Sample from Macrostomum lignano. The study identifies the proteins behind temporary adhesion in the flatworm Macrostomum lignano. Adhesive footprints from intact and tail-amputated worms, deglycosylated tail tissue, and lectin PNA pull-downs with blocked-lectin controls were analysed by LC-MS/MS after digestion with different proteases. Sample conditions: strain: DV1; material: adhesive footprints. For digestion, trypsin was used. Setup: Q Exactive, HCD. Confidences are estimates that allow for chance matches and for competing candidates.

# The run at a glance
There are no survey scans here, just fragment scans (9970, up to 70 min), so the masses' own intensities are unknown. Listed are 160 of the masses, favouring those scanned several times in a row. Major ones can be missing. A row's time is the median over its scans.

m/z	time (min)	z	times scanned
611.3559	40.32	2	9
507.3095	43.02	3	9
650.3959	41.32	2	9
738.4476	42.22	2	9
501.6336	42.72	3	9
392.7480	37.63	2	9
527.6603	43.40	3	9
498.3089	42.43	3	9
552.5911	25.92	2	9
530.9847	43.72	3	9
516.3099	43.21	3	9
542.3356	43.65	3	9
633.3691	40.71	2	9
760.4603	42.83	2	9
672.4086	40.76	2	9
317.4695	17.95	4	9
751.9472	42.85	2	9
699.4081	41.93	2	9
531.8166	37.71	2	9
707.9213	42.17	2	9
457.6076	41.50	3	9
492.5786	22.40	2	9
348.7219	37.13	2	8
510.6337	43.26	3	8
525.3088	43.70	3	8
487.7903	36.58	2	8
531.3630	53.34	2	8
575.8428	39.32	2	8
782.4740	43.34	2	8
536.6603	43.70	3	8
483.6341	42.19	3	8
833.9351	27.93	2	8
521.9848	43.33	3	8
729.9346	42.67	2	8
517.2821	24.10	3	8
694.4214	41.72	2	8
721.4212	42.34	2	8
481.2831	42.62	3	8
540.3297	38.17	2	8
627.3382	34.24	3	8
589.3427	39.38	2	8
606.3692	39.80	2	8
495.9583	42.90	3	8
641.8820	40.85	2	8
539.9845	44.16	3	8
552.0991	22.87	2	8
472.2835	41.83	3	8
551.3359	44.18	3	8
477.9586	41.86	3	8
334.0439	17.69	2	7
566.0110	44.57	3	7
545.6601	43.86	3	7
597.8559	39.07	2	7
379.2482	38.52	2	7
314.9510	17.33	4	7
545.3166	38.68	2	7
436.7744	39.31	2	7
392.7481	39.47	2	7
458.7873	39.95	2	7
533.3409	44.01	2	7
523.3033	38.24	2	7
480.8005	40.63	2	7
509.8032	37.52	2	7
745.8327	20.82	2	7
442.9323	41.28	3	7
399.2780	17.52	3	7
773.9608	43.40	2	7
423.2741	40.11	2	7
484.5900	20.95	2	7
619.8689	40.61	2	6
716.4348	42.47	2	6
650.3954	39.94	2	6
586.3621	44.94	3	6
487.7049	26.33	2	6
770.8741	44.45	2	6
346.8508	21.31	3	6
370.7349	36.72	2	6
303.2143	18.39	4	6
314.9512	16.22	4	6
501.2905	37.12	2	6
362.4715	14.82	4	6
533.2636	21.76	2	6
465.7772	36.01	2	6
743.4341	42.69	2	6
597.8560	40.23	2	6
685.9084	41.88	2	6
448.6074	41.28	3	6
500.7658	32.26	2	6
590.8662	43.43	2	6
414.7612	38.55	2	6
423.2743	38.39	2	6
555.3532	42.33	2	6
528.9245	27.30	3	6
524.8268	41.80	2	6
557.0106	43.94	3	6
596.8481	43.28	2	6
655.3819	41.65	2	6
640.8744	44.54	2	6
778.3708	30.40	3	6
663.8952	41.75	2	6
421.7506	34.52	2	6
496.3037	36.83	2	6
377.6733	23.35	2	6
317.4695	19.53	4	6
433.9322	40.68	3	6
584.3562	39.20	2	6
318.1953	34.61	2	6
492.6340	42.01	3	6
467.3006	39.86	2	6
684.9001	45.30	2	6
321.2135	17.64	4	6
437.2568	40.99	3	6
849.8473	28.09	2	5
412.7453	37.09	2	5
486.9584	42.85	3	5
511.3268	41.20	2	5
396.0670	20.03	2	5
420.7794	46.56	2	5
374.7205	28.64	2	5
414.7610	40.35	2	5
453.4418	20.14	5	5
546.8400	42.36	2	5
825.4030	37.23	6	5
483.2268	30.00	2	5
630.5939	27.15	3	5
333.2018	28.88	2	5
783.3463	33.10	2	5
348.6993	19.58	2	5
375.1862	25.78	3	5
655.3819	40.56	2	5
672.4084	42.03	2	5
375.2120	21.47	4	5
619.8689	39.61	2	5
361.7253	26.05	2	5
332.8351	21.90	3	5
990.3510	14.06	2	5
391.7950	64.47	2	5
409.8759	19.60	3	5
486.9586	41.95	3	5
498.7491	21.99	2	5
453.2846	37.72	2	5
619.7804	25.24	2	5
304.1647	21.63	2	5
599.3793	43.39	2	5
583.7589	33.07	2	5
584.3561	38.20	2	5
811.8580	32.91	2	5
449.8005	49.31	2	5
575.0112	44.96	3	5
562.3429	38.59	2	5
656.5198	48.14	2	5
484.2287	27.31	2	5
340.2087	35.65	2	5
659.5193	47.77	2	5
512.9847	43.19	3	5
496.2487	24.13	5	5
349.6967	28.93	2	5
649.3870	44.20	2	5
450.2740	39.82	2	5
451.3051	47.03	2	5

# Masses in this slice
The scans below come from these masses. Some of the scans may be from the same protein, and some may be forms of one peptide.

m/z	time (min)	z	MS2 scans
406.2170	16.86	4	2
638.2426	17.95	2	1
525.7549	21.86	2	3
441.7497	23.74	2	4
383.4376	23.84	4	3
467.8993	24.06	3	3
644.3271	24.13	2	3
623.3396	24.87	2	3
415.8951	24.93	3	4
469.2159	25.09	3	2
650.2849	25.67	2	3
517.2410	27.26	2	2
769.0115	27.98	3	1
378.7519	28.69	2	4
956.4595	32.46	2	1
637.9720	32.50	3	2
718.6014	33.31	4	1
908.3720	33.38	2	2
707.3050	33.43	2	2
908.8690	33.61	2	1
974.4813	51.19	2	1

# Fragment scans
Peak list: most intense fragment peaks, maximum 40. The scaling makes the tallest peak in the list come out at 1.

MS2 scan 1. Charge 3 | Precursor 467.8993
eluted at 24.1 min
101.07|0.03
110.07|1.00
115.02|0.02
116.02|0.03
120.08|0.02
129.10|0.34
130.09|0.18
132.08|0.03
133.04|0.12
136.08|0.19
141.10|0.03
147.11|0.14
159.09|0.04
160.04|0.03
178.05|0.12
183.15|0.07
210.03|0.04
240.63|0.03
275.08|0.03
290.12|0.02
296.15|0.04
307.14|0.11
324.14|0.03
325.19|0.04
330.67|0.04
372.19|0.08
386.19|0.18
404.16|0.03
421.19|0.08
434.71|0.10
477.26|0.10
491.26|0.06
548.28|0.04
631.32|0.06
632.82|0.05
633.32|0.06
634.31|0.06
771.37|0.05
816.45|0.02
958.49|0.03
Peptide call: HWRYQPINC(+57.02)K
Certainty: 99%
Alternatives: n/a
Protein: GON domain-containing protein (A0A1I8G1P9)
Fragment ions: 147.11 -> y1; 307.14 -> y2; 421.19 -> y3; 631.32 -> y5; 632.82 -> y9^2+; 324.14 -> b2; 240.63 -> b3^2+; 771.37 -> b5; 386.19 -> b5^2+; 434.71 -> b6^2+; 491.26 -> b7^2+; 548.28 -> b8^2+; 129.10 -> y1-H2O; 130.09 -> y1-NH3; 290.12 -> y2-NH3; 404.16 -> y3-NH3; 296.15 -> a2; 275.08 -> internal NC(+57.02); 325.19 -> internal PIN; 634.31 -> internal WRYQ; 101.07 -> imm. Q; 110.07 -> imm. H; 133.04 -> imm. C(cam); 136.08 -> imm. Y; 159.09 -> imm. W; 633.32 -> y9^2+ 13C

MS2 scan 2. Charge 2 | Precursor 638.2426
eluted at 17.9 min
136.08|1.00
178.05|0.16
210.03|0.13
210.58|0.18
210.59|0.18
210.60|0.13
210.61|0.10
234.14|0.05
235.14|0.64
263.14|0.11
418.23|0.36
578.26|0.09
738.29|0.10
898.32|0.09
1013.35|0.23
Peptide call: VYDC(+57.02)C(+57.02)C(+57.02)PSSK
Certainty: 99%
Alternatives: n/a
Protein: GON domain-containing protein (A0A1I8G1P9)
Fragment ions: 234.14 -> y2; 418.23 -> y4; 578.26 -> y5; 738.29 -> y6; 898.32 -> y7; 1013.35 -> y8; 263.14 -> b2; 235.14 -> a2; 136.08 -> imm. Y

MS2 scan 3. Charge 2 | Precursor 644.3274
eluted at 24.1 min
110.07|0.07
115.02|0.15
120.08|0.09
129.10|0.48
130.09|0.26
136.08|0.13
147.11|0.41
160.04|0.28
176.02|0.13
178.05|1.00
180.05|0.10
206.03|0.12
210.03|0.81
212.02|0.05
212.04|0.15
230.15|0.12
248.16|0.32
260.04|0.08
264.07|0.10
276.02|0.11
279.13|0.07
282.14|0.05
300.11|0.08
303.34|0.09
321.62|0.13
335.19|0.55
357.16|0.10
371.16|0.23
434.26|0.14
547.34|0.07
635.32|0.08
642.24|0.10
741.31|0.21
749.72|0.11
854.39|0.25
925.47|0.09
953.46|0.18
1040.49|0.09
Peptide call: C(+39.99)RNNNVLVSTK
Certainty: 75%
Alternatives: other 25%
Protein: GON domain-containing protein (A0A1I8G1P9), if the peptide is right
Fragment ions: 147.11 -> y1; 248.16 -> y2; 335.19 -> y3; 434.26 -> y4; 547.34 -> y5; 300.11 -> b2; 642.24 -> b5; 321.62 -> b5^2+; 741.31 -> b6; 371.16 -> b6^2+; 854.39 -> b7; 953.46 -> b8; 1040.49 -> b9; 129.10 -> y1-H2O; 130.09 -> y1-NH3; 230.15 -> y2-H2O; 925.47 -> a8; 635.32 -> precursor-H2O^2+

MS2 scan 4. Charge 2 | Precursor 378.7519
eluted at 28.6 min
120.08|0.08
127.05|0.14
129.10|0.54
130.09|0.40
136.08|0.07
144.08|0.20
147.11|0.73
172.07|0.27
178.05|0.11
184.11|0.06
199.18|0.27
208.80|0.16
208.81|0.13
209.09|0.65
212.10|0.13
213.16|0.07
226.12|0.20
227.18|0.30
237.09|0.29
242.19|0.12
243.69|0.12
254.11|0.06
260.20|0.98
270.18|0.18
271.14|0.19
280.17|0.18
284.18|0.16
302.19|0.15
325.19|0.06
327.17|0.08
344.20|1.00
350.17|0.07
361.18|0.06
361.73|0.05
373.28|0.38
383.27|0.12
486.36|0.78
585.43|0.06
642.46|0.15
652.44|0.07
Peptide call: NGVLIIK
Certainty: 95%
Alternatives: n/a
Protein: GON domain-containing protein (A0A1I8G1P9)
Fragment ions: 147.11 -> y1; 260.20 -> y2; 373.28 -> y3; 486.36 -> y4; 243.69 -> y4^2+; 585.43 -> y5; 642.46 -> y6; 172.07 -> b2; 271.14 -> b3; 129.10 -> y1-H2O; 130.09 -> y1-NH3; 242.19 -> y2-H2O; 254.11 -> b3-NH3; 144.08 -> a2; 199.18 -> internal LI-CO; 213.16 -> internal VL; 227.18 -> internal LI; 270.18 -> internal GVL; 383.27 -> internal GVLI

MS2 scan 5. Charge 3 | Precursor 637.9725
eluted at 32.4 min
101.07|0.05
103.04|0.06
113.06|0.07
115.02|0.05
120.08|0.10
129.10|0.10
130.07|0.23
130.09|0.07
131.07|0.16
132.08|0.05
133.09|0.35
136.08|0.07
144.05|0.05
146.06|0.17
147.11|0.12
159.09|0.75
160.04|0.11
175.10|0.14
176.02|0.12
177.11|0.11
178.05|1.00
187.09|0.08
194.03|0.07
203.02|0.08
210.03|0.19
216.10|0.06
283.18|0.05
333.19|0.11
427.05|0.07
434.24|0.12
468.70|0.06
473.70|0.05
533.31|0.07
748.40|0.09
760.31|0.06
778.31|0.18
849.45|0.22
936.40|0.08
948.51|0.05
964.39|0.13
Peptide call: C(+57.02)ERSSGTWVTSQVTWK
Certainty: 99%
Alternatives: n/a
Protein: GON domain-containing protein (A0A1I8G1P9)
Fragment ions: 147.11 -> y1; 333.19 -> y2; 434.24 -> y3; 533.31 -> y4; 748.40 -> y6; 849.45 -> y7; 948.51 -> y8; 778.31 -> b7; 964.39 -> b8; 129.10 -> y1-H2O; 130.09 -> y1-NH3; 760.31 -> b7-H2O; 473.70 -> b8-H2O^2+; 936.40 -> a8; 101.07 -> imm. Q; 159.09 -> imm. W

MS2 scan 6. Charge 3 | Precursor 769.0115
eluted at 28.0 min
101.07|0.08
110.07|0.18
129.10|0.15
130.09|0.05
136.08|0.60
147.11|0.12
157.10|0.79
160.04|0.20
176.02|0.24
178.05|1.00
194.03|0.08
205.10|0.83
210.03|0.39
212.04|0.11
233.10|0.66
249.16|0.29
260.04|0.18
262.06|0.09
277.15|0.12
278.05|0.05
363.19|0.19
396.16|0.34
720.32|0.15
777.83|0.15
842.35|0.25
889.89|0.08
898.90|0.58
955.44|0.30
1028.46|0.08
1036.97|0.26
Peptide call: TMYILEDGQC(+57.02)RSYTSHSEK
Certainty: 90%
Alternatives: n/a
Protein: GON domain-containing protein (A0A1I8G1P9)
Fragment ions: 147.11 -> y1; 363.19 -> y3; 720.32 -> y12^2+; 777.83 -> y13^2+; 842.35 -> y14^2+; 898.90 -> y15^2+; 955.44 -> y16^2+; 1036.97 -> y17^2+; 233.10 -> b2; 396.16 -> b3; 129.10 -> y1-H2O; 130.09 -> y1-NH3; 889.89 -> y15-H2O^2+; 1028.46 -> y17-NH3^2+; 205.10 -> a2; 249.16 -> internal YI-CO; 277.15 -> internal YI; 101.07 -> imm. Q; 110.07 -> imm. H; 136.08 -> imm. Y

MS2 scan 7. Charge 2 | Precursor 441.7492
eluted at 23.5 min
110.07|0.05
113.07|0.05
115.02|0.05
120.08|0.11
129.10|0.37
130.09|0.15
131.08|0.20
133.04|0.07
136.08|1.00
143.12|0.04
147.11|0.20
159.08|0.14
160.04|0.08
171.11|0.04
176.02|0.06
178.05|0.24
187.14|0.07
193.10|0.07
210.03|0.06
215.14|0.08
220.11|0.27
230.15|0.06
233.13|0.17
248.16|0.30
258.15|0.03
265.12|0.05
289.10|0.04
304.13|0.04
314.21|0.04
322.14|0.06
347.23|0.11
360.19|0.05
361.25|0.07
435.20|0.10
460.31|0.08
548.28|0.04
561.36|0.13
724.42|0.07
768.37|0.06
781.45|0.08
Peptide call: TGYTIVTK
Certainty: 99%
Alternatives: n/a
Protein: GON domain-containing protein (A0A1I8G1P9)
Fragment ions: 147.11 -> y1; 248.16 -> y2; 347.23 -> y3; 460.31 -> y4; 561.36 -> y5; 724.42 -> y6; 781.45 -> y7; 159.08 -> b2; 322.14 -> b3; 129.10 -> y1-H2O; 130.09 -> y1-NH3; 230.15 -> y2-H2O; 304.13 -> b3-H2O; 131.08 -> a2; 187.14 -> internal TI-CO; 215.14 -> internal TI; 265.12 -> internal YT; 314.21 -> internal TIV; 136.08 -> imm. Y

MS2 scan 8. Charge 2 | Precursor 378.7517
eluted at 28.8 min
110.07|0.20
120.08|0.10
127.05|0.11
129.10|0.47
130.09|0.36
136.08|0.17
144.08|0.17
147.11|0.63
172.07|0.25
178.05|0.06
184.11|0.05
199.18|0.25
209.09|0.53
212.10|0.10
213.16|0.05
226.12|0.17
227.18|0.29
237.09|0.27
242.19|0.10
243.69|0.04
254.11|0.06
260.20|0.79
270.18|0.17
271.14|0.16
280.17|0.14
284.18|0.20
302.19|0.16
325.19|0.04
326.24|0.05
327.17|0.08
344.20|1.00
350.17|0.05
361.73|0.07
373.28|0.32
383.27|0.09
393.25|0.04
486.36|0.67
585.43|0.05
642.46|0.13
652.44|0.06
Same precursor as scan 4 and at about the same time. The peaks in common include that scan's b3, y1, y2, y3, y4, y4^2+, y5 and y6.
Peptide call: NGVLIIK
Certainty: 98%
Alternatives: n/a
Protein: GON domain-containing protein (A0A1I8G1P9)
Fragment ions: 147.11 -> y1; 260.20 -> y2; 373.28 -> y3; 486.36 -> y4; 243.69 -> y4^2+; 585.43 -> y5; 642.46 -> y6; 172.07 -> b2; 271.14 -> b3; 129.10 -> y1-H2O; 130.09 -> y1-NH3; 242.19 -> y2-H2O; 254.11 -> b3-NH3; 144.08 -> a2; 199.18 -> internal LI-CO; 213.16 -> internal VL; 227.18 -> internal LI; 270.18 -> internal GVL; 326.24 -> internal VLI; 383.27 -> internal GVLI

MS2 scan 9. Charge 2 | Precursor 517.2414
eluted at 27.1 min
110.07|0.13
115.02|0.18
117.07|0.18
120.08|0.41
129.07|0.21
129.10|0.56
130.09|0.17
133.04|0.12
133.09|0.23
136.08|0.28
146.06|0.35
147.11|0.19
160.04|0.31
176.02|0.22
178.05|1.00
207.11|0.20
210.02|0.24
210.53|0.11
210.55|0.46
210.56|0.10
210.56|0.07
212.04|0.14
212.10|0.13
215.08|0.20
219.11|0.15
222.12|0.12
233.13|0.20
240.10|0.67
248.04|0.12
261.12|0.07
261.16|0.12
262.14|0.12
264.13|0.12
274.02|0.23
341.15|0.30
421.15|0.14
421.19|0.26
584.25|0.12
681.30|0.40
Peptide call: (-17.03)-QQLPYC(+57.02)NK
Certainty: 99%
Alternatives: n/a
Protein: GON domain-containing protein (A0A1I8G1P9)
Fragment ions: 147.11 -> y1; 261.16 -> y2; 421.19 -> y3; 584.25 -> y4; 681.30 -> y5; 341.15 -> y5^2+; 240.10 -> b2; 129.10 -> y1-H2O; 130.09 -> y1-NH3; 212.10 -> a2; 421.15 -> internal PYC(+57.02); 133.04 -> imm. C(cam); 136.08 -> imm. Y

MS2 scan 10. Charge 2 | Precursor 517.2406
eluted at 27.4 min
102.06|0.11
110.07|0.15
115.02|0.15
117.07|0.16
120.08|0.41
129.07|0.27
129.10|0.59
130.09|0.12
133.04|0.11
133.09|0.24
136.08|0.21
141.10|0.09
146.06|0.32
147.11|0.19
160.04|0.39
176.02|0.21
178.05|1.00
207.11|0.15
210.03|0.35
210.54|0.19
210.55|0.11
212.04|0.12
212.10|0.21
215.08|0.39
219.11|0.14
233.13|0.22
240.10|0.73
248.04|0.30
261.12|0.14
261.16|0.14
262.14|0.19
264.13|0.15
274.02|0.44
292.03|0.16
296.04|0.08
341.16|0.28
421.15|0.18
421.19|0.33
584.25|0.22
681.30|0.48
The same precursor as scan 9 and at about the same time. Shared peaks include that scan's b2, y1, y2, y3, y4, y5 and y5^2+.
Peptide call: (-17.03)-QQLPYC(+57.02)NK
Certainty: 99%
Alternatives: n/a
Protein: GON domain-containing protein (A0A1I8G1P9)
Fragment ions: 147.11 -> y1; 261.16 -> y2; 421.19 -> y3; 584.25 -> y4; 681.30 -> y5; 341.16 -> y5^2+; 240.10 -> b2; 129.10 -> y1-H2O; 130.09 -> y1-NH3; 212.10 -> a2; 421.15 -> internal PYC(+57.02); 133.04 -> imm. C(cam); 136.08 -> imm. Y

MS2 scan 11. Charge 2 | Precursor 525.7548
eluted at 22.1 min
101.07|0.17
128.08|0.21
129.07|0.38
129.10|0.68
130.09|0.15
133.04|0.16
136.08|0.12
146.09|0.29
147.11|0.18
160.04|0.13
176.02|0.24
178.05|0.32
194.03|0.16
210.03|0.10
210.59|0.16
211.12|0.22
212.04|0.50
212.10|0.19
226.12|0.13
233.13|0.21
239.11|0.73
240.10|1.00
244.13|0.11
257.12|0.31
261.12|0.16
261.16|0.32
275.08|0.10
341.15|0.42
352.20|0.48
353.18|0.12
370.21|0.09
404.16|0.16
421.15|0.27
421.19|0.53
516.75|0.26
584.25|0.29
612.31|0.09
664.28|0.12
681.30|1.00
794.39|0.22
Relative to scan 9, the neutral mass is about 17.03 Da heavier. The peaks in common include scan 9's y1, y2, y3, y4, y5 and y5^2+. Moved by the same mass: that scan's b2 to 257.12.
Peptide call: QQLPYC(+57.02)NK
Certainty: 99%
Alternatives: n/a
Protein: GON domain-containing protein (A0A1I8G1P9)
Fragment ions: 147.11 -> y1; 261.16 -> y2; 421.19 -> y3; 584.25 -> y4; 681.30 -> y5; 341.15 -> y5^2+; 794.39 -> y6; 257.12 -> b2; 370.21 -> b3; 129.10 -> y1-H2O; 130.09 -> y1-NH3; 244.13 -> y2-NH3; 404.16 -> y3-NH3; 664.28 -> y5-NH3; 239.11 -> b2-H2O; 240.10 -> b2-NH3; 352.20 -> b3-H2O; 353.18 -> b3-NH3; 612.31 -> b5-H2O; 101.07 -> a1; 516.75 -> precursor-H2O^2+; 233.13 -> internal PY-CO; 261.12 -> internal PY; 275.08 -> internal C(+57.02)N; 421.15 -> internal PYC(+57.02); 133.04 -> imm. C(cam); 136.08 -> imm. Y

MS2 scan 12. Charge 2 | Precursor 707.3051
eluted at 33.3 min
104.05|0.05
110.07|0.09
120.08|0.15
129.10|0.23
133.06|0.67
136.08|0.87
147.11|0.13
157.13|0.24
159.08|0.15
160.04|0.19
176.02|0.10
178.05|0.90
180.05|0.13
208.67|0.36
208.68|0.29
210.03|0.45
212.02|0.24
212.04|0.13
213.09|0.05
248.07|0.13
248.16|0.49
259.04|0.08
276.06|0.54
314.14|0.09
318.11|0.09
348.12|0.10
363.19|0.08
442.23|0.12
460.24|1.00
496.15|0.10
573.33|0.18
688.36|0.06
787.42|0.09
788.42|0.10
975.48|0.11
Peptide call: DC(+57.02)YGMVDIPDTK
Certainty: 99%
Alternatives: n/a
Protein: GON domain-containing protein (A0A1I8G1P9)
Fragment ions: 147.11 -> y1; 248.16 -> y2; 363.19 -> y3; 460.24 -> y4; 573.33 -> y5; 688.36 -> y6; 787.42 -> y7; 975.48 -> y9; 276.06 -> b2; 496.15 -> b4; 129.10 -> y1-H2O; 442.23 -> y4-H2O; 248.07 -> a2; 213.09 -> internal PD; 314.14 -> internal PDT; 104.05 -> imm. M; 136.08 -> imm. Y

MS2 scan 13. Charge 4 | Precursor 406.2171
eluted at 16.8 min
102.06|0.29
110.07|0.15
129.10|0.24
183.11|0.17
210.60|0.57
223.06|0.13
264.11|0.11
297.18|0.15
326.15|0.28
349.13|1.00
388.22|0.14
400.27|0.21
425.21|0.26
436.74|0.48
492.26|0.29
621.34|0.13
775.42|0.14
Peptide call: STHVPVEPSC(+57.02)KPRK
Certainty: 90%
Alternatives: n/a
Protein: GON domain-containing protein (A0A1I8G1P9)
Fragment ions: 400.27 -> y3; 775.42 -> y6; 388.22 -> y6^2+; 436.74 -> y7^2+; 326.15 -> b3; 425.21 -> b4; 621.34 -> b6; 129.10 -> y1-H2O; 492.26 -> y8-H2O^2+; 102.06 -> imm. E; 110.07 -> imm. H

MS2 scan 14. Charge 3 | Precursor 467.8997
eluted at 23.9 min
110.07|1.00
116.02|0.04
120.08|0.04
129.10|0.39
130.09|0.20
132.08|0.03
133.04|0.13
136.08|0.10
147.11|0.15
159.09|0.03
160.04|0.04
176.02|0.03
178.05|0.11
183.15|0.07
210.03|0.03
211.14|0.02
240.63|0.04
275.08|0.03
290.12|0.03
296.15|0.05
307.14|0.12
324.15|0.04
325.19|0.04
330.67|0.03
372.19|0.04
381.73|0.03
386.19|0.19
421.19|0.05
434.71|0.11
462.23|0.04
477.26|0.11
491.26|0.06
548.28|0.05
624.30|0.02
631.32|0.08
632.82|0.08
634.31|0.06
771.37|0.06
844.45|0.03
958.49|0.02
The same precursor as scan 1 and at about the same time. Shared peaks include scan 1's b6^2+, b7^2+, b8^2+, y1, y2, y3, y5 and y9^2+.
Peptide call: HWRYQPINC(+57.02)K
Certainty: 99%
Alternatives: n/a
Protein: GON domain-containing protein (A0A1I8G1P9)
Fragment ions: 147.11 -> y1; 307.14 -> y2; 421.19 -> y3; 631.32 -> y5; 632.82 -> y9^2+; 324.15 -> b2; 240.63 -> b3^2+; 771.37 -> b5; 386.19 -> b5^2+; 434.71 -> b6^2+; 491.26 -> b7^2+; 548.28 -> b8^2+; 129.10 -> y1-H2O; 130.09 -> y1-NH3; 290.12 -> y2-NH3; 624.30 -> y9-NH3^2+; 296.15 -> a2; 462.23 -> precursor-NH3^3+; 183.15 -> internal PI-CO; 211.14 -> internal PI; 275.08 -> internal NC(+57.02); 325.19 -> internal PIN; 634.31 -> internal WRYQ; 110.07 -> imm. H; 133.04 -> imm. C(cam); 136.08 -> imm. Y; 159.09 -> imm. W

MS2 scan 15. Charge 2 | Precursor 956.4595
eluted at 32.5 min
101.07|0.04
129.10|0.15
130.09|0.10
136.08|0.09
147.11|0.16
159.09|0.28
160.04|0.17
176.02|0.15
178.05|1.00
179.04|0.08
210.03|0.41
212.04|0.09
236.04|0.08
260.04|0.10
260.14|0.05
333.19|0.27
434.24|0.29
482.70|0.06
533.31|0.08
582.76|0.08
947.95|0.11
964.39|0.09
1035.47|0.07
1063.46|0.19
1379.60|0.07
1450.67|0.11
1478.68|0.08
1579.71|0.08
Same neutral mass as scan 5, at another charge and at about the same time. The peaks in common include scan 5's b8, y1, y2, y3 and y4.
Peptide call: C(+57.02)ERSSGTWVTSQVTWK
Certainty: 90%
Alternatives: n/a
Protein: GON domain-containing protein (A0A1I8G1P9)
Fragment ions: 147.11 -> y1; 333.19 -> y2; 434.24 -> y3; 533.31 -> y4; 964.39 -> b8; 482.70 -> b8^2+; 1063.46 -> b9; 582.76 -> b10^2+; 1379.60 -> b12; 1478.68 -> b13; 1579.71 -> b14; 129.10 -> y1-H2O; 130.09 -> y1-NH3; 1035.47 -> a9; 1450.67 -> a13; 947.95 -> precursor-NH3^2+; 101.07 -> imm. Q; 159.09 -> imm. W

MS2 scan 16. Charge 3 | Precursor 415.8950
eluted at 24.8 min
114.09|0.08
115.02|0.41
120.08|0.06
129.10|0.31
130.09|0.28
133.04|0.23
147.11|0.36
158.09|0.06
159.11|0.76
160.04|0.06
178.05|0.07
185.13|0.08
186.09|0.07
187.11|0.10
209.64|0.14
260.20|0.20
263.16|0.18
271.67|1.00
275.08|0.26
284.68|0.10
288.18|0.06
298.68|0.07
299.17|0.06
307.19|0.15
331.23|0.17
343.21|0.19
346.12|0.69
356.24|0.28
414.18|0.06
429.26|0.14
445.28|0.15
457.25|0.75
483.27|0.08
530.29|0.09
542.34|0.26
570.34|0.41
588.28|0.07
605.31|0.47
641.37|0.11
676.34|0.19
Peptide call: SVRNIAC(+57.02)NALK
Certainty: 99%
Alternatives: n/a
Protein: GON domain-containing protein (A0A1I8G1P9)
Fragment ions: 147.11 -> y1; 260.20 -> y2; 331.23 -> y3; 445.28 -> y4; 605.31 -> y5; 676.34 -> y6; 530.29 -> y9^2+; 187.11 -> b2; 343.21 -> b3; 457.25 -> b4; 570.34 -> b5; 641.37 -> b6; 129.10 -> y1-H2O; 130.09 -> y1-NH3; 588.28 -> y5-NH3; 159.11 -> a2; 429.26 -> a4; 542.34 -> a5; 158.09 -> internal NA-CO; 185.13 -> internal IA; 186.09 -> internal NA; 275.08 -> internal C(+57.02)N; 299.17 -> internal NIA; 346.12 -> internal AC(+57.02)N; 133.04 -> imm. C(cam)

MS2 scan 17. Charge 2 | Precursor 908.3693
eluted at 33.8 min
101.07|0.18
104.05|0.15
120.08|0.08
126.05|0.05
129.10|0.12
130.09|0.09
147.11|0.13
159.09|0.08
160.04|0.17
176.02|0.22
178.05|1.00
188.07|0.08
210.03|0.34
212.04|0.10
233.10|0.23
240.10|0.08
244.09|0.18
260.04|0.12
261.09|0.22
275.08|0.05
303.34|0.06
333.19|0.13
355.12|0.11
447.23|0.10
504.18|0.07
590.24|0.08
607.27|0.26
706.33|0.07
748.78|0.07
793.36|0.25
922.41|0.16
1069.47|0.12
Peptide call: MEQDENFESVC(+57.02)NWK
Certainty: 99%
Alternatives: n/a
Protein: GON domain-containing protein (A0A1I8G1P9)
Fragment ions: 147.11 -> y1; 333.19 -> y2; 447.23 -> y3; 607.27 -> y4; 706.33 -> y5; 793.36 -> y6; 922.41 -> y7; 1069.47 -> y8; 261.09 -> b2; 504.18 -> b4; 129.10 -> y1-H2O; 130.09 -> y1-NH3; 590.24 -> y4-NH3; 233.10 -> a2; 244.09 -> internal QD; 275.08 -> internal C(+57.02)N; 101.07 -> imm. Q; 104.05 -> imm. M; 120.08 -> imm. F; 159.09 -> imm. W

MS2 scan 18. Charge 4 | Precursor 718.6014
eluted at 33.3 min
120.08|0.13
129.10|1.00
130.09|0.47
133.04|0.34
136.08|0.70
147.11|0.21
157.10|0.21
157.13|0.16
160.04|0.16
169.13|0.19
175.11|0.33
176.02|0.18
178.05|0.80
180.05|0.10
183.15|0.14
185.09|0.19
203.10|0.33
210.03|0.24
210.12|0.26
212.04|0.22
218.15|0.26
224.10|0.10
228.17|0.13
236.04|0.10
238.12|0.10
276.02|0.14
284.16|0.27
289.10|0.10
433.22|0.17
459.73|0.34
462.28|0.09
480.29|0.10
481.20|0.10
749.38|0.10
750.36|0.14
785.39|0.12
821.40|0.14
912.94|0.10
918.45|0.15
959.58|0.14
Peptide call: TTVKPVSC(+57.02)GDGTWRYVGSPAC(+57.02)QMLAK via the M+2 peak
Certainty: 90%
Alternatives: n/a
Protein: GON domain-containing protein (A0A1I8G1P9)
Fragment ions: 147.11 -> y1; 218.15 -> y2; 462.28 -> y4; 750.36 -> y6; 821.40 -> y7; 918.45 -> y8; 459.73 -> y8^2+; 912.94 -> y16^2+; 203.10 -> b2; 129.10 -> y1-H2O; 130.09 -> y1-NH3; 185.09 -> b2-H2O; 284.16 -> b3-H2O; 175.11 -> a2; 157.10 -> internal VG; 228.17 -> internal VK; 289.10 -> internal C(+57.02)Q; 133.04 -> imm. C(cam); 136.08 -> imm. Y

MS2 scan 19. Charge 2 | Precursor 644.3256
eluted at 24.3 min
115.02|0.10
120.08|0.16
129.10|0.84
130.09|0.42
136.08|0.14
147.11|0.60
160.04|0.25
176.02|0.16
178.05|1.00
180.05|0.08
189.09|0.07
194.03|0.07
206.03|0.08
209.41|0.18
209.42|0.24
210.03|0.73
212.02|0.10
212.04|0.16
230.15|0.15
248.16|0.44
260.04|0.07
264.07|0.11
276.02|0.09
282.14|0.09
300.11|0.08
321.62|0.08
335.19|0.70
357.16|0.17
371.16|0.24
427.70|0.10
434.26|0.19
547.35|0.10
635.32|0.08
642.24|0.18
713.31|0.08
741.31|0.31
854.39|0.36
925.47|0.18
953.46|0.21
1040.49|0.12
Peptide call: C(+39.99)RNNNVLVSTK
Certainty: 75%
Alternatives: other 25%
Protein: GON domain-containing protein (A0A1I8G1P9), if the peptide is right
Fragment ions: 147.11 -> y1; 248.16 -> y2; 335.19 -> y3; 434.26 -> y4; 547.35 -> y5; 300.11 -> b2; 642.24 -> b5; 321.62 -> b5^2+; 741.31 -> b6; 371.16 -> b6^2+; 854.39 -> b7; 427.70 -> b7^2+; 953.46 -> b8; 1040.49 -> b9; 129.10 -> y1-H2O; 130.09 -> y1-NH3; 230.15 -> y2-H2O; 713.31 -> a6; 925.47 -> a8; 635.32 -> precursor-H2O^2+; 189.09 -> internal ST

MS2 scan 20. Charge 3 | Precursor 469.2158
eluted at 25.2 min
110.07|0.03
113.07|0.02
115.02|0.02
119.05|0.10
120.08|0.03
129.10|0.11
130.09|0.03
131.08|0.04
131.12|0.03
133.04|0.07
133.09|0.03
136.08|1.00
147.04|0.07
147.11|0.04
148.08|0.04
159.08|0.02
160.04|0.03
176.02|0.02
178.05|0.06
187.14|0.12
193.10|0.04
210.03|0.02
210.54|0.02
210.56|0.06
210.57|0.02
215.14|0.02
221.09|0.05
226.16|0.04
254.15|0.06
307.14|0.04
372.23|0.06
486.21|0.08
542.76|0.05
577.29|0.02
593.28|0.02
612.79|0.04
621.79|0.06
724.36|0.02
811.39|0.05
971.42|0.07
Peptide call: YGTLC(+57.02)SFRNC(+57.02)K
Certainty: 99%
Alternatives: n/a
Protein: GON domain-containing protein (A0A1I8G1P9)
Fragment ions: 147.11 -> y1; 307.14 -> y2; 577.29 -> y4; 724.36 -> y5; 811.39 -> y6; 971.42 -> y7; 486.21 -> y7^2+; 542.76 -> y8^2+; 593.28 -> y9^2+; 621.79 -> y10^2+; 221.09 -> b2; 129.10 -> y1-H2O; 130.09 -> y1-NH3; 612.79 -> y10-H2O^2+; 193.10 -> a2; 131.08 -> internal GT-CO; 159.08 -> internal GT; 187.14 -> internal TL-CO; 215.14 -> internal TL; 120.08 -> imm. F; 133.04 -> imm. C(cam); 136.08 -> imm. Y

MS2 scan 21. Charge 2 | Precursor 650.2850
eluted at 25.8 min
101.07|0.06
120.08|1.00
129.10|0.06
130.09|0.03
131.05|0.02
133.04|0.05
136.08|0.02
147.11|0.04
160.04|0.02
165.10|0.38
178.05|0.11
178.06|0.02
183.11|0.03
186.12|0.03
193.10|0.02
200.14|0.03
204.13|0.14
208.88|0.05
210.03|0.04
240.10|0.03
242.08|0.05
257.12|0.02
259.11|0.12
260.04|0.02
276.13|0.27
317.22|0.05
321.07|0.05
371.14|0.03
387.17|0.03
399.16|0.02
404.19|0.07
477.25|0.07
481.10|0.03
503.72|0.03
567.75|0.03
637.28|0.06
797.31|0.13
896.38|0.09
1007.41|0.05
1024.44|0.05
Peptide call: FQQVC(+57.02)C(+57.02)C(+57.02)LGK
Certainty: 99%
Alternatives: n/a
Protein: GON domain-containing protein (A0A1I8G1P9)
Fragment ions: 147.11 -> y1; 204.13 -> y2; 317.22 -> y3; 477.25 -> y4; 637.28 -> y5; 797.31 -> y6; 399.16 -> y6^2+; 896.38 -> y7; 1024.44 -> y8; 276.13 -> b2; 404.19 -> b3; 129.10 -> y1-H2O; 130.09 -> y1-NH3; 186.12 -> y2-H2O; 1007.41 -> y8-NH3; 259.11 -> b2-NH3; 387.17 -> b3-NH3; 257.12 -> internal QQ; 321.07 -> internal C(+57.02)C(+57.02); 481.10 -> internal C(+57.02)C(+57.02)C(+57.02); 101.07 -> imm. Q; 120.08 -> imm. F; 133.04 -> imm. C(cam)

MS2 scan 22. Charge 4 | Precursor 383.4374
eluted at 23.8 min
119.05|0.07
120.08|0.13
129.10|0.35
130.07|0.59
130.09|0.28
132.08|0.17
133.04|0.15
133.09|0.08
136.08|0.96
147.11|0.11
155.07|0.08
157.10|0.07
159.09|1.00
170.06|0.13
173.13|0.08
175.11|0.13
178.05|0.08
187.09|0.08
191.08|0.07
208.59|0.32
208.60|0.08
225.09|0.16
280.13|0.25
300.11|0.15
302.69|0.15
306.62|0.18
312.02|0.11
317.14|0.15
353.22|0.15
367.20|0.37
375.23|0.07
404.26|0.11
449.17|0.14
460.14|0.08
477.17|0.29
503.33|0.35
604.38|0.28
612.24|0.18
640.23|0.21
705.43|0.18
Peptide call: C(+57.02)RC(+57.02)YWTTVRTK
Certainty: 99%
Alternatives: n/a
Protein: GON domain-containing protein (A0A1I8G1P9)
Fragment ions: 147.11 -> y1; 404.26 -> y3; 503.33 -> y4; 604.38 -> y5; 302.69 -> y5^2+; 705.43 -> y6; 353.22 -> y6^2+; 317.14 -> b2; 477.17 -> b3; 640.23 -> b4; 129.10 -> y1-H2O; 130.09 -> y1-NH3; 300.11 -> b2-NH3; 460.14 -> b3-NH3; 133.04 -> a1; 449.17 -> a3; 612.24 -> a4; 136.08 -> imm. Y; 159.09 -> imm. W

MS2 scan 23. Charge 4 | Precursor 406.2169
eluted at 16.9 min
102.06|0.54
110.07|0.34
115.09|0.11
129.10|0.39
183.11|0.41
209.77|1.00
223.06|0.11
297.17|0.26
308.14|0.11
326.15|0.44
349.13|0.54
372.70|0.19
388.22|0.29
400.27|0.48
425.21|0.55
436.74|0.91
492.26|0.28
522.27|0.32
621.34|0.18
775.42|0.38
Same precursor as scan 13 and at about the same time. Recurring here: that scan's b3, b4, b6, y3, y6, y6^2+ and y7^2+.
Peptide call: STHVPVEPSC(+57.02)KPRK
Certainty: 99%
Alternatives: n/a
Protein: GON domain-containing protein (A0A1I8G1P9)
Fragment ions: 400.27 -> y3; 775.42 -> y6; 388.22 -> y6^2+; 436.74 -> y7^2+; 326.15 -> b3; 425.21 -> b4; 522.27 -> b5; 621.34 -> b6; 129.10 -> y1-H2O; 492.26 -> y8-H2O^2+; 308.14 -> b3-H2O; 102.06 -> imm. E; 110.07 -> imm. H

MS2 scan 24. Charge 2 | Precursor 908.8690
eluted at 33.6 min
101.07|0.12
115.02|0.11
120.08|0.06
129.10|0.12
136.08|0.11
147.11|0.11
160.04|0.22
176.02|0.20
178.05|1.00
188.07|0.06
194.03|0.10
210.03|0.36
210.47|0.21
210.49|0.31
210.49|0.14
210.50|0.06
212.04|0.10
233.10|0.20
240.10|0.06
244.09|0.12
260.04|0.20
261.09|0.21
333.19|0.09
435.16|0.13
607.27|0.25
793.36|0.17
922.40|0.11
Peptide call: MEQDENFESVC(+57.02)NWK via the M+1 peak
Certainty: 90%
Alternatives: n/a
Protein: GON domain-containing protein (A0A1I8G1P9)
Fragment ions: 147.11 -> y1; 333.19 -> y2; 607.27 -> y4; 793.36 -> y6; 922.40 -> y7; 261.09 -> b2; 129.10 -> y1-H2O; 233.10 -> a2; 101.07 -> imm. Q; 120.08 -> imm. F

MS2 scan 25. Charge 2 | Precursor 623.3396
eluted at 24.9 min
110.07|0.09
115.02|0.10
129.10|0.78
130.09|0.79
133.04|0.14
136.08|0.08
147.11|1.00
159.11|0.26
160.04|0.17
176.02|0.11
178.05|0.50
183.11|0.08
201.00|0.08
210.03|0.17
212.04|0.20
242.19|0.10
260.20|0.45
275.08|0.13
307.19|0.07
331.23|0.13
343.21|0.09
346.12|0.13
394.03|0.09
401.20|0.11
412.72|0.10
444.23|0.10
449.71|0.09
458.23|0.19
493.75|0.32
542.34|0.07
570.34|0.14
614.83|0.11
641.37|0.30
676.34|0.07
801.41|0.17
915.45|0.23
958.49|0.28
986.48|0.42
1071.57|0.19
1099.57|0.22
The same neutral mass as scan 16, at another charge and at about the same time. The peaks in common include scan 16's b3, b5, b6, y1, y2, y3 and y6.
Peptide call: SVRNIAC(+57.02)NALK
Certainty: 99%
Alternatives: n/a
Protein: GON domain-containing protein (A0A1I8G1P9)
Fragment ions: 147.11 -> y1; 260.20 -> y2; 331.23 -> y3; 676.34 -> y6; 343.21 -> b3; 570.34 -> b5; 641.37 -> b6; 801.41 -> b7; 401.20 -> b7^2+; 915.45 -> b8; 458.23 -> b8^2+; 986.48 -> b9; 493.75 -> b9^2+; 1099.57 -> b10; 129.10 -> y1-H2O; 130.09 -> y1-NH3; 242.19 -> y2-H2O; 449.71 -> b8-NH3^2+; 159.11 -> a2; 542.34 -> a5; 958.49 -> a9; 1071.57 -> a10; 614.83 -> precursor-NH3^2+; 275.08 -> internal C(+57.02)N; 346.12 -> internal AC(+57.02)N; 133.04 -> imm. C(cam)

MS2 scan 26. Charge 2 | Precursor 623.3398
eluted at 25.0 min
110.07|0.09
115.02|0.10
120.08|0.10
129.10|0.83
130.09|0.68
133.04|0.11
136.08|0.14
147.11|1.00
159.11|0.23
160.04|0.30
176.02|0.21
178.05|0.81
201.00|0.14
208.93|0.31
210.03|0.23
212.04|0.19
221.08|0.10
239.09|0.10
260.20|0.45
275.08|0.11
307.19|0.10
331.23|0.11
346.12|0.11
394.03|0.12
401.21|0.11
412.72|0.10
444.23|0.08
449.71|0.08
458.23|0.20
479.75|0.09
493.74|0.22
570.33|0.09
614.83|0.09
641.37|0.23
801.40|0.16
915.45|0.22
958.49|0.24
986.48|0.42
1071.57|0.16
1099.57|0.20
The same precursor as scan 25 and at about the same time. Recurring here: scan 25's b8, b8^2+, b9, b9^2+, b10, y1, y2 and y3.
Peptide call: SVRNIAC(+57.02)NALK
Certainty: 99%
Alternatives: n/a
Protein: GON domain-containing protein (A0A1I8G1P9)
Fragment ions: 147.11 -> y1; 260.20 -> y2; 331.23 -> y3; 570.33 -> b5; 641.37 -> b6; 801.40 -> b7; 401.21 -> b7^2+; 915.45 -> b8; 458.23 -> b8^2+; 986.48 -> b9; 493.74 -> b9^2+; 1099.57 -> b10; 129.10 -> y1-H2O; 130.09 -> y1-NH3; 449.71 -> b8-NH3^2+; 159.11 -> a2; 958.49 -> a9; 1071.57 -> a10; 614.83 -> precursor-NH3^2+; 275.08 -> internal C(+57.02)N; 346.12 -> internal AC(+57.02)N; 133.04 -> imm. C(cam)

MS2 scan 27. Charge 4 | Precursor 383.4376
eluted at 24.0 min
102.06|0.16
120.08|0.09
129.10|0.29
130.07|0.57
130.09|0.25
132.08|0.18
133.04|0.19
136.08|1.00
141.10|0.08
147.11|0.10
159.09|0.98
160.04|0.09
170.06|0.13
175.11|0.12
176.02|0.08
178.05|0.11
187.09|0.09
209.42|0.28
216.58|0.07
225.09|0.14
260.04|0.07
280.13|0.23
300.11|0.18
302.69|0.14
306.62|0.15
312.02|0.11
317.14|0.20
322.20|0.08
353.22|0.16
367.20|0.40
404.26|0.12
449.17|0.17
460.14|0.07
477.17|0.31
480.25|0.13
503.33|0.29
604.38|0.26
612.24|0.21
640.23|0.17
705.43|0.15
Same precursor as scan 22 and at about the same time. The peaks in common include that scan's b4, y1, y3, y4, y5, y5^2+, y6 and y6^2+.
Peptide call: C(+57.02)RC(+57.02)YWTTVRTK
Certainty: 99%
Alternatives: n/a
Protein: GON domain-containing protein (A0A1I8G1P9)
Fragment ions: 147.11 -> y1; 404.26 -> y3; 503.33 -> y4; 604.38 -> y5; 302.69 -> y5^2+; 705.43 -> y6; 353.22 -> y6^2+; 317.14 -> b2; 477.17 -> b3; 640.23 -> b4; 129.10 -> y1-H2O; 130.09 -> y1-NH3; 300.11 -> b2-NH3; 460.14 -> b3-NH3; 133.04 -> a1; 449.17 -> a3; 612.24 -> a4; 136.08 -> imm. Y; 159.09 -> imm. W

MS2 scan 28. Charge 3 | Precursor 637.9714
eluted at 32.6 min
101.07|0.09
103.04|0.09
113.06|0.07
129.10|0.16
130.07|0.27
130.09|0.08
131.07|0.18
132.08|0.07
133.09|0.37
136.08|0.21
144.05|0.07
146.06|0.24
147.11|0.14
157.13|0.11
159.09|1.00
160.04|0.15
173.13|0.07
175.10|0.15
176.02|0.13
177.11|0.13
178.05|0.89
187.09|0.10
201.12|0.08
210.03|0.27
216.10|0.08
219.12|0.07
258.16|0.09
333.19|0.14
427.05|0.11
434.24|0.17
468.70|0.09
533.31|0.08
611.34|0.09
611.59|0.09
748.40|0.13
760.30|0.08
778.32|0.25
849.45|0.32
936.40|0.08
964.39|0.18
The same precursor as scan 5 and at about the same time. The peaks in common include scan 5's b7, b8, y1, y2, y3, y4, y6 and y7.
Peptide call: C(+57.02)ERSSGTWVTSQVTWK
Certainty: 99%
Alternatives: n/a
Protein: GON domain-containing protein (A0A1I8G1P9)
Fragment ions: 147.11 -> y1; 333.19 -> y2; 434.24 -> y3; 533.31 -> y4; 748.40 -> y6; 849.45 -> y7; 778.32 -> b7; 964.39 -> b8; 129.10 -> y1-H2O; 130.09 -> y1-NH3; 760.30 -> b7-H2O; 936.40 -> a8; 101.07 -> imm. Q; 159.09 -> imm. W

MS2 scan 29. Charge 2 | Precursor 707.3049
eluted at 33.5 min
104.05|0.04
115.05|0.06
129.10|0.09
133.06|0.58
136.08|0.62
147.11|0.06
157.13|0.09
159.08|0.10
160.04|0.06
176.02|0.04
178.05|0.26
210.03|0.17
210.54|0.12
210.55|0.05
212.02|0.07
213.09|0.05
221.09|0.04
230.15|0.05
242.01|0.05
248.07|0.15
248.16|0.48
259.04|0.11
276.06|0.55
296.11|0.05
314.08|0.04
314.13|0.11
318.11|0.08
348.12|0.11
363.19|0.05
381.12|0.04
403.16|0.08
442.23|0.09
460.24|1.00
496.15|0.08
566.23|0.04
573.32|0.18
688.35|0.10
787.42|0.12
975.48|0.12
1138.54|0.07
Same precursor as scan 12 and at about the same time. Recurring here: scan 12's y1, y2, y3, y4, y5, y6, y7 and y9.
Peptide call: DC(+57.02)YGMVDIPDTK
Certainty: 99%
Alternatives: n/a
Protein: GON domain-containing protein (A0A1I8G1P9)
Fragment ions: 147.11 -> y1; 248.16 -> y2; 363.19 -> y3; 460.24 -> y4; 573.32 -> y5; 688.35 -> y6; 787.42 -> y7; 975.48 -> y9; 1138.54 -> y10; 276.06 -> b2; 496.15 -> b4; 129.10 -> y1-H2O; 230.15 -> y2-H2O; 442.23 -> y4-H2O; 248.07 -> a2; 213.09 -> internal PD; 221.09 -> internal YG; 314.13 -> internal PDT; 381.12 -> internal C(+57.02)YG; 403.16 -> internal GMVD; 104.05 -> imm. M; 136.08 -> imm. Y

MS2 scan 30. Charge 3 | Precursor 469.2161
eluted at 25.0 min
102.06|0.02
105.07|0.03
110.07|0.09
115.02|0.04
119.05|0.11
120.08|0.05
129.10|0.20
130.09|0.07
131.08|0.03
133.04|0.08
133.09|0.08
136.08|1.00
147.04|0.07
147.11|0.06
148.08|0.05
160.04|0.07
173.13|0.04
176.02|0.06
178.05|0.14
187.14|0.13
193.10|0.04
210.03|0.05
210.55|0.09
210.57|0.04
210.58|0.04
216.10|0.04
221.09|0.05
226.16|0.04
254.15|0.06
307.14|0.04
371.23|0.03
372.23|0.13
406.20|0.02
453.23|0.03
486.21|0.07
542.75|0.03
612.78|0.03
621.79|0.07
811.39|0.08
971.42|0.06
The same precursor as scan 20 and at about the same time. Shared peaks include scan 20's b2, y1, y2, y6, y7, y7^2+, y8^2+ and y10^2+.
Peptide call: YGTLC(+57.02)SFRNC(+57.02)K
Certainty: 99%
Alternatives: n/a
Protein: GON domain-containing protein (A0A1I8G1P9)
Fragment ions: 147.11 -> y1; 307.14 -> y2; 811.39 -> y6; 406.20 -> y6^2+; 971.42 -> y7; 486.21 -> y7^2+; 542.75 -> y8^2+; 621.79 -> y10^2+; 221.09 -> b2; 129.10 -> y1-H2O; 130.09 -> y1-NH3; 612.78 -> y10-H2O^2+; 193.10 -> a2; 120.08 -> imm. F; 133.04 -> imm. C(cam); 136.08 -> imm. Y

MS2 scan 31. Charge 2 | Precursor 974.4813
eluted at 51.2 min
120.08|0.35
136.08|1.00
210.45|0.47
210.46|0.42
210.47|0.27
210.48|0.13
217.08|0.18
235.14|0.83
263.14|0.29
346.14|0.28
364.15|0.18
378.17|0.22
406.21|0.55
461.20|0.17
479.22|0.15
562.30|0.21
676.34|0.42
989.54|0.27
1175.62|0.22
Peptide call: YVDTFFWTLVNGVC(+57.02)VK
Certainty: 90%
Alternatives: n/a
Protein: GON domain-containing protein (A0A1I8G1P9)
Fragment ions: 406.21 -> y3; 562.30 -> y5; 676.34 -> y6; 989.54 -> y9; 1175.62 -> y10; 263.14 -> b2; 378.17 -> b3; 479.22 -> b4; 461.20 -> b4-H2O; 235.14 -> a2; 217.08 -> internal DT; 346.14 -> internal DTF-H2O; 364.15 -> internal DTF; 120.08 -> imm. F; 136.08 -> imm. Y

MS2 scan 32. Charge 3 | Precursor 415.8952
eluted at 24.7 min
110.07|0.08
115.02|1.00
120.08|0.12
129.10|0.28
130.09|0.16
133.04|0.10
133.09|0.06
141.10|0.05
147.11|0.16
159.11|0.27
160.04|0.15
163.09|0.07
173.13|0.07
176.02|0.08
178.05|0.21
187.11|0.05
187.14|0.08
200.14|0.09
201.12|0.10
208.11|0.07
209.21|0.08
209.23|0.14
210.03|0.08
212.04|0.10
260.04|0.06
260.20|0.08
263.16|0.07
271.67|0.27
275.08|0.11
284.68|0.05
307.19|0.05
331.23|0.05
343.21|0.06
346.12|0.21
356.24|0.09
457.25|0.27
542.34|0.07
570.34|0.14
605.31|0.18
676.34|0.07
Same precursor as scan 16 and at about the same time. Shared peaks include scan 16's b3, b4, b5, y1, y2, y3, y5 and y6.
Peptide call: SVRNIAC(+57.02)NALK
Certainty: 99%
Alternatives: n/a
Protein: GON domain-containing protein (A0A1I8G1P9)
Fragment ions: 147.11 -> y1; 260.20 -> y2; 331.23 -> y3; 605.31 -> y5; 676.34 -> y6; 187.11 -> b2; 343.21 -> b3; 457.25 -> b4; 570.34 -> b5; 129.10 -> y1-H2O; 130.09 -> y1-NH3; 159.11 -> a2; 542.34 -> a5; 346.12 -> internal AC(+57.02)N; 133.04 -> imm. C(cam)

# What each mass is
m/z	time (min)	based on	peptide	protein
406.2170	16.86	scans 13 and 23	STHVPVEPSC(+57.02)KPRK	GON domain-containing protein (A0A1I8G1P9)
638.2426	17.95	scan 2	VYDC(+57.02)C(+57.02)C(+57.02)PSSK	GON domain-containing protein (A0A1I8G1P9)
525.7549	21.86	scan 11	QQLPYC(+57.02)NK	GON domain-containing protein (A0A1I8G1P9)
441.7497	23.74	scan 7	TGYTIVTK	GON domain-containing protein (A0A1I8G1P9)
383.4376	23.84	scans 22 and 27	C(+57.02)RC(+57.02)YWTTVRTK	GON domain-containing protein (A0A1I8G1P9)
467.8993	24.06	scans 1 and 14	HWRYQPINC(+57.02)K	GON domain-containing protein (A0A1I8G1P9)
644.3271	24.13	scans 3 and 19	C(+39.99)RNNNVLVSTK (uncertain)	GON domain-containing protein (A0A1I8G1P9), if the peptide is right
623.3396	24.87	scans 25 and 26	SVRNIAC(+57.02)NALK	GON domain-containing protein (A0A1I8G1P9)
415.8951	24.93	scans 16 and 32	SVRNIAC(+57.02)NALK	GON domain-containing protein (A0A1I8G1P9)
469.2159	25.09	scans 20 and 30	YGTLC(+57.02)SFRNC(+57.02)K	GON domain-containing protein (A0A1I8G1P9)
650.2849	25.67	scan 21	FQQVC(+57.02)C(+57.02)C(+57.02)LGK	GON domain-containing protein (A0A1I8G1P9)
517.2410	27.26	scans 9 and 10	(-17.03)-QQLPYC(+57.02)NK	GON domain-containing protein (A0A1I8G1P9)
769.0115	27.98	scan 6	TMYILEDGQC(+57.02)RSYTSHSEK	GON domain-containing protein (A0A1I8G1P9)
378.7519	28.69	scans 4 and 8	NGVLIIK	GON domain-containing protein (A0A1I8G1P9)
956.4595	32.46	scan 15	C(+57.02)ERSSGTWVTSQVTWK	GON domain-containing protein (A0A1I8G1P9)
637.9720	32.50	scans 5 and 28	C(+57.02)ERSSGTWVTSQVTWK	GON domain-containing protein (A0A1I8G1P9)
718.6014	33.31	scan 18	TTVKPVSC(+57.02)GDGTWRYVGSPAC(+57.02)QMLAK via the M+2 peak	GON domain-containing protein (A0A1I8G1P9)
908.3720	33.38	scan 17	MEQDENFESVC(+57.02)NWK	GON domain-containing protein (A0A1I8G1P9)
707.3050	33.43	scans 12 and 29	DC(+57.02)YGMVDIPDTK	GON domain-containing protein (A0A1I8G1P9)
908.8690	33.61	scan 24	MEQDENFESVC(+57.02)NWK via the M+1 peak	GON domain-containing protein (A0A1I8G1P9)
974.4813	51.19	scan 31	YVDTFFWTLVNGVC(+57.02)VK	GON domain-containing protein (A0A1I8G1P9)

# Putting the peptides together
- Scans 1, 2, 4, 5, 6, 7, 8, 9, 10, 11, 12, 13, 14, 15, 16, 17, 18, 20, 21, 22, 23, 24, 25, 26, 27, 28, 29, 30, 31 and 32: 16 peptides of GON domain-containing protein (A0A1I8G1P9). These scans cover residues 2075-2090, 2159-2166, 2270-2281, 2287-2303, 2377-2392, 2421-2428, 2447-2457, 2501-2525, 2603-2628, 2877-2886, 2909-2922, 3007-3025, 3052-3062 and 3074-3083 of its 4800 residues. Scans 3 and 19 may belong here too.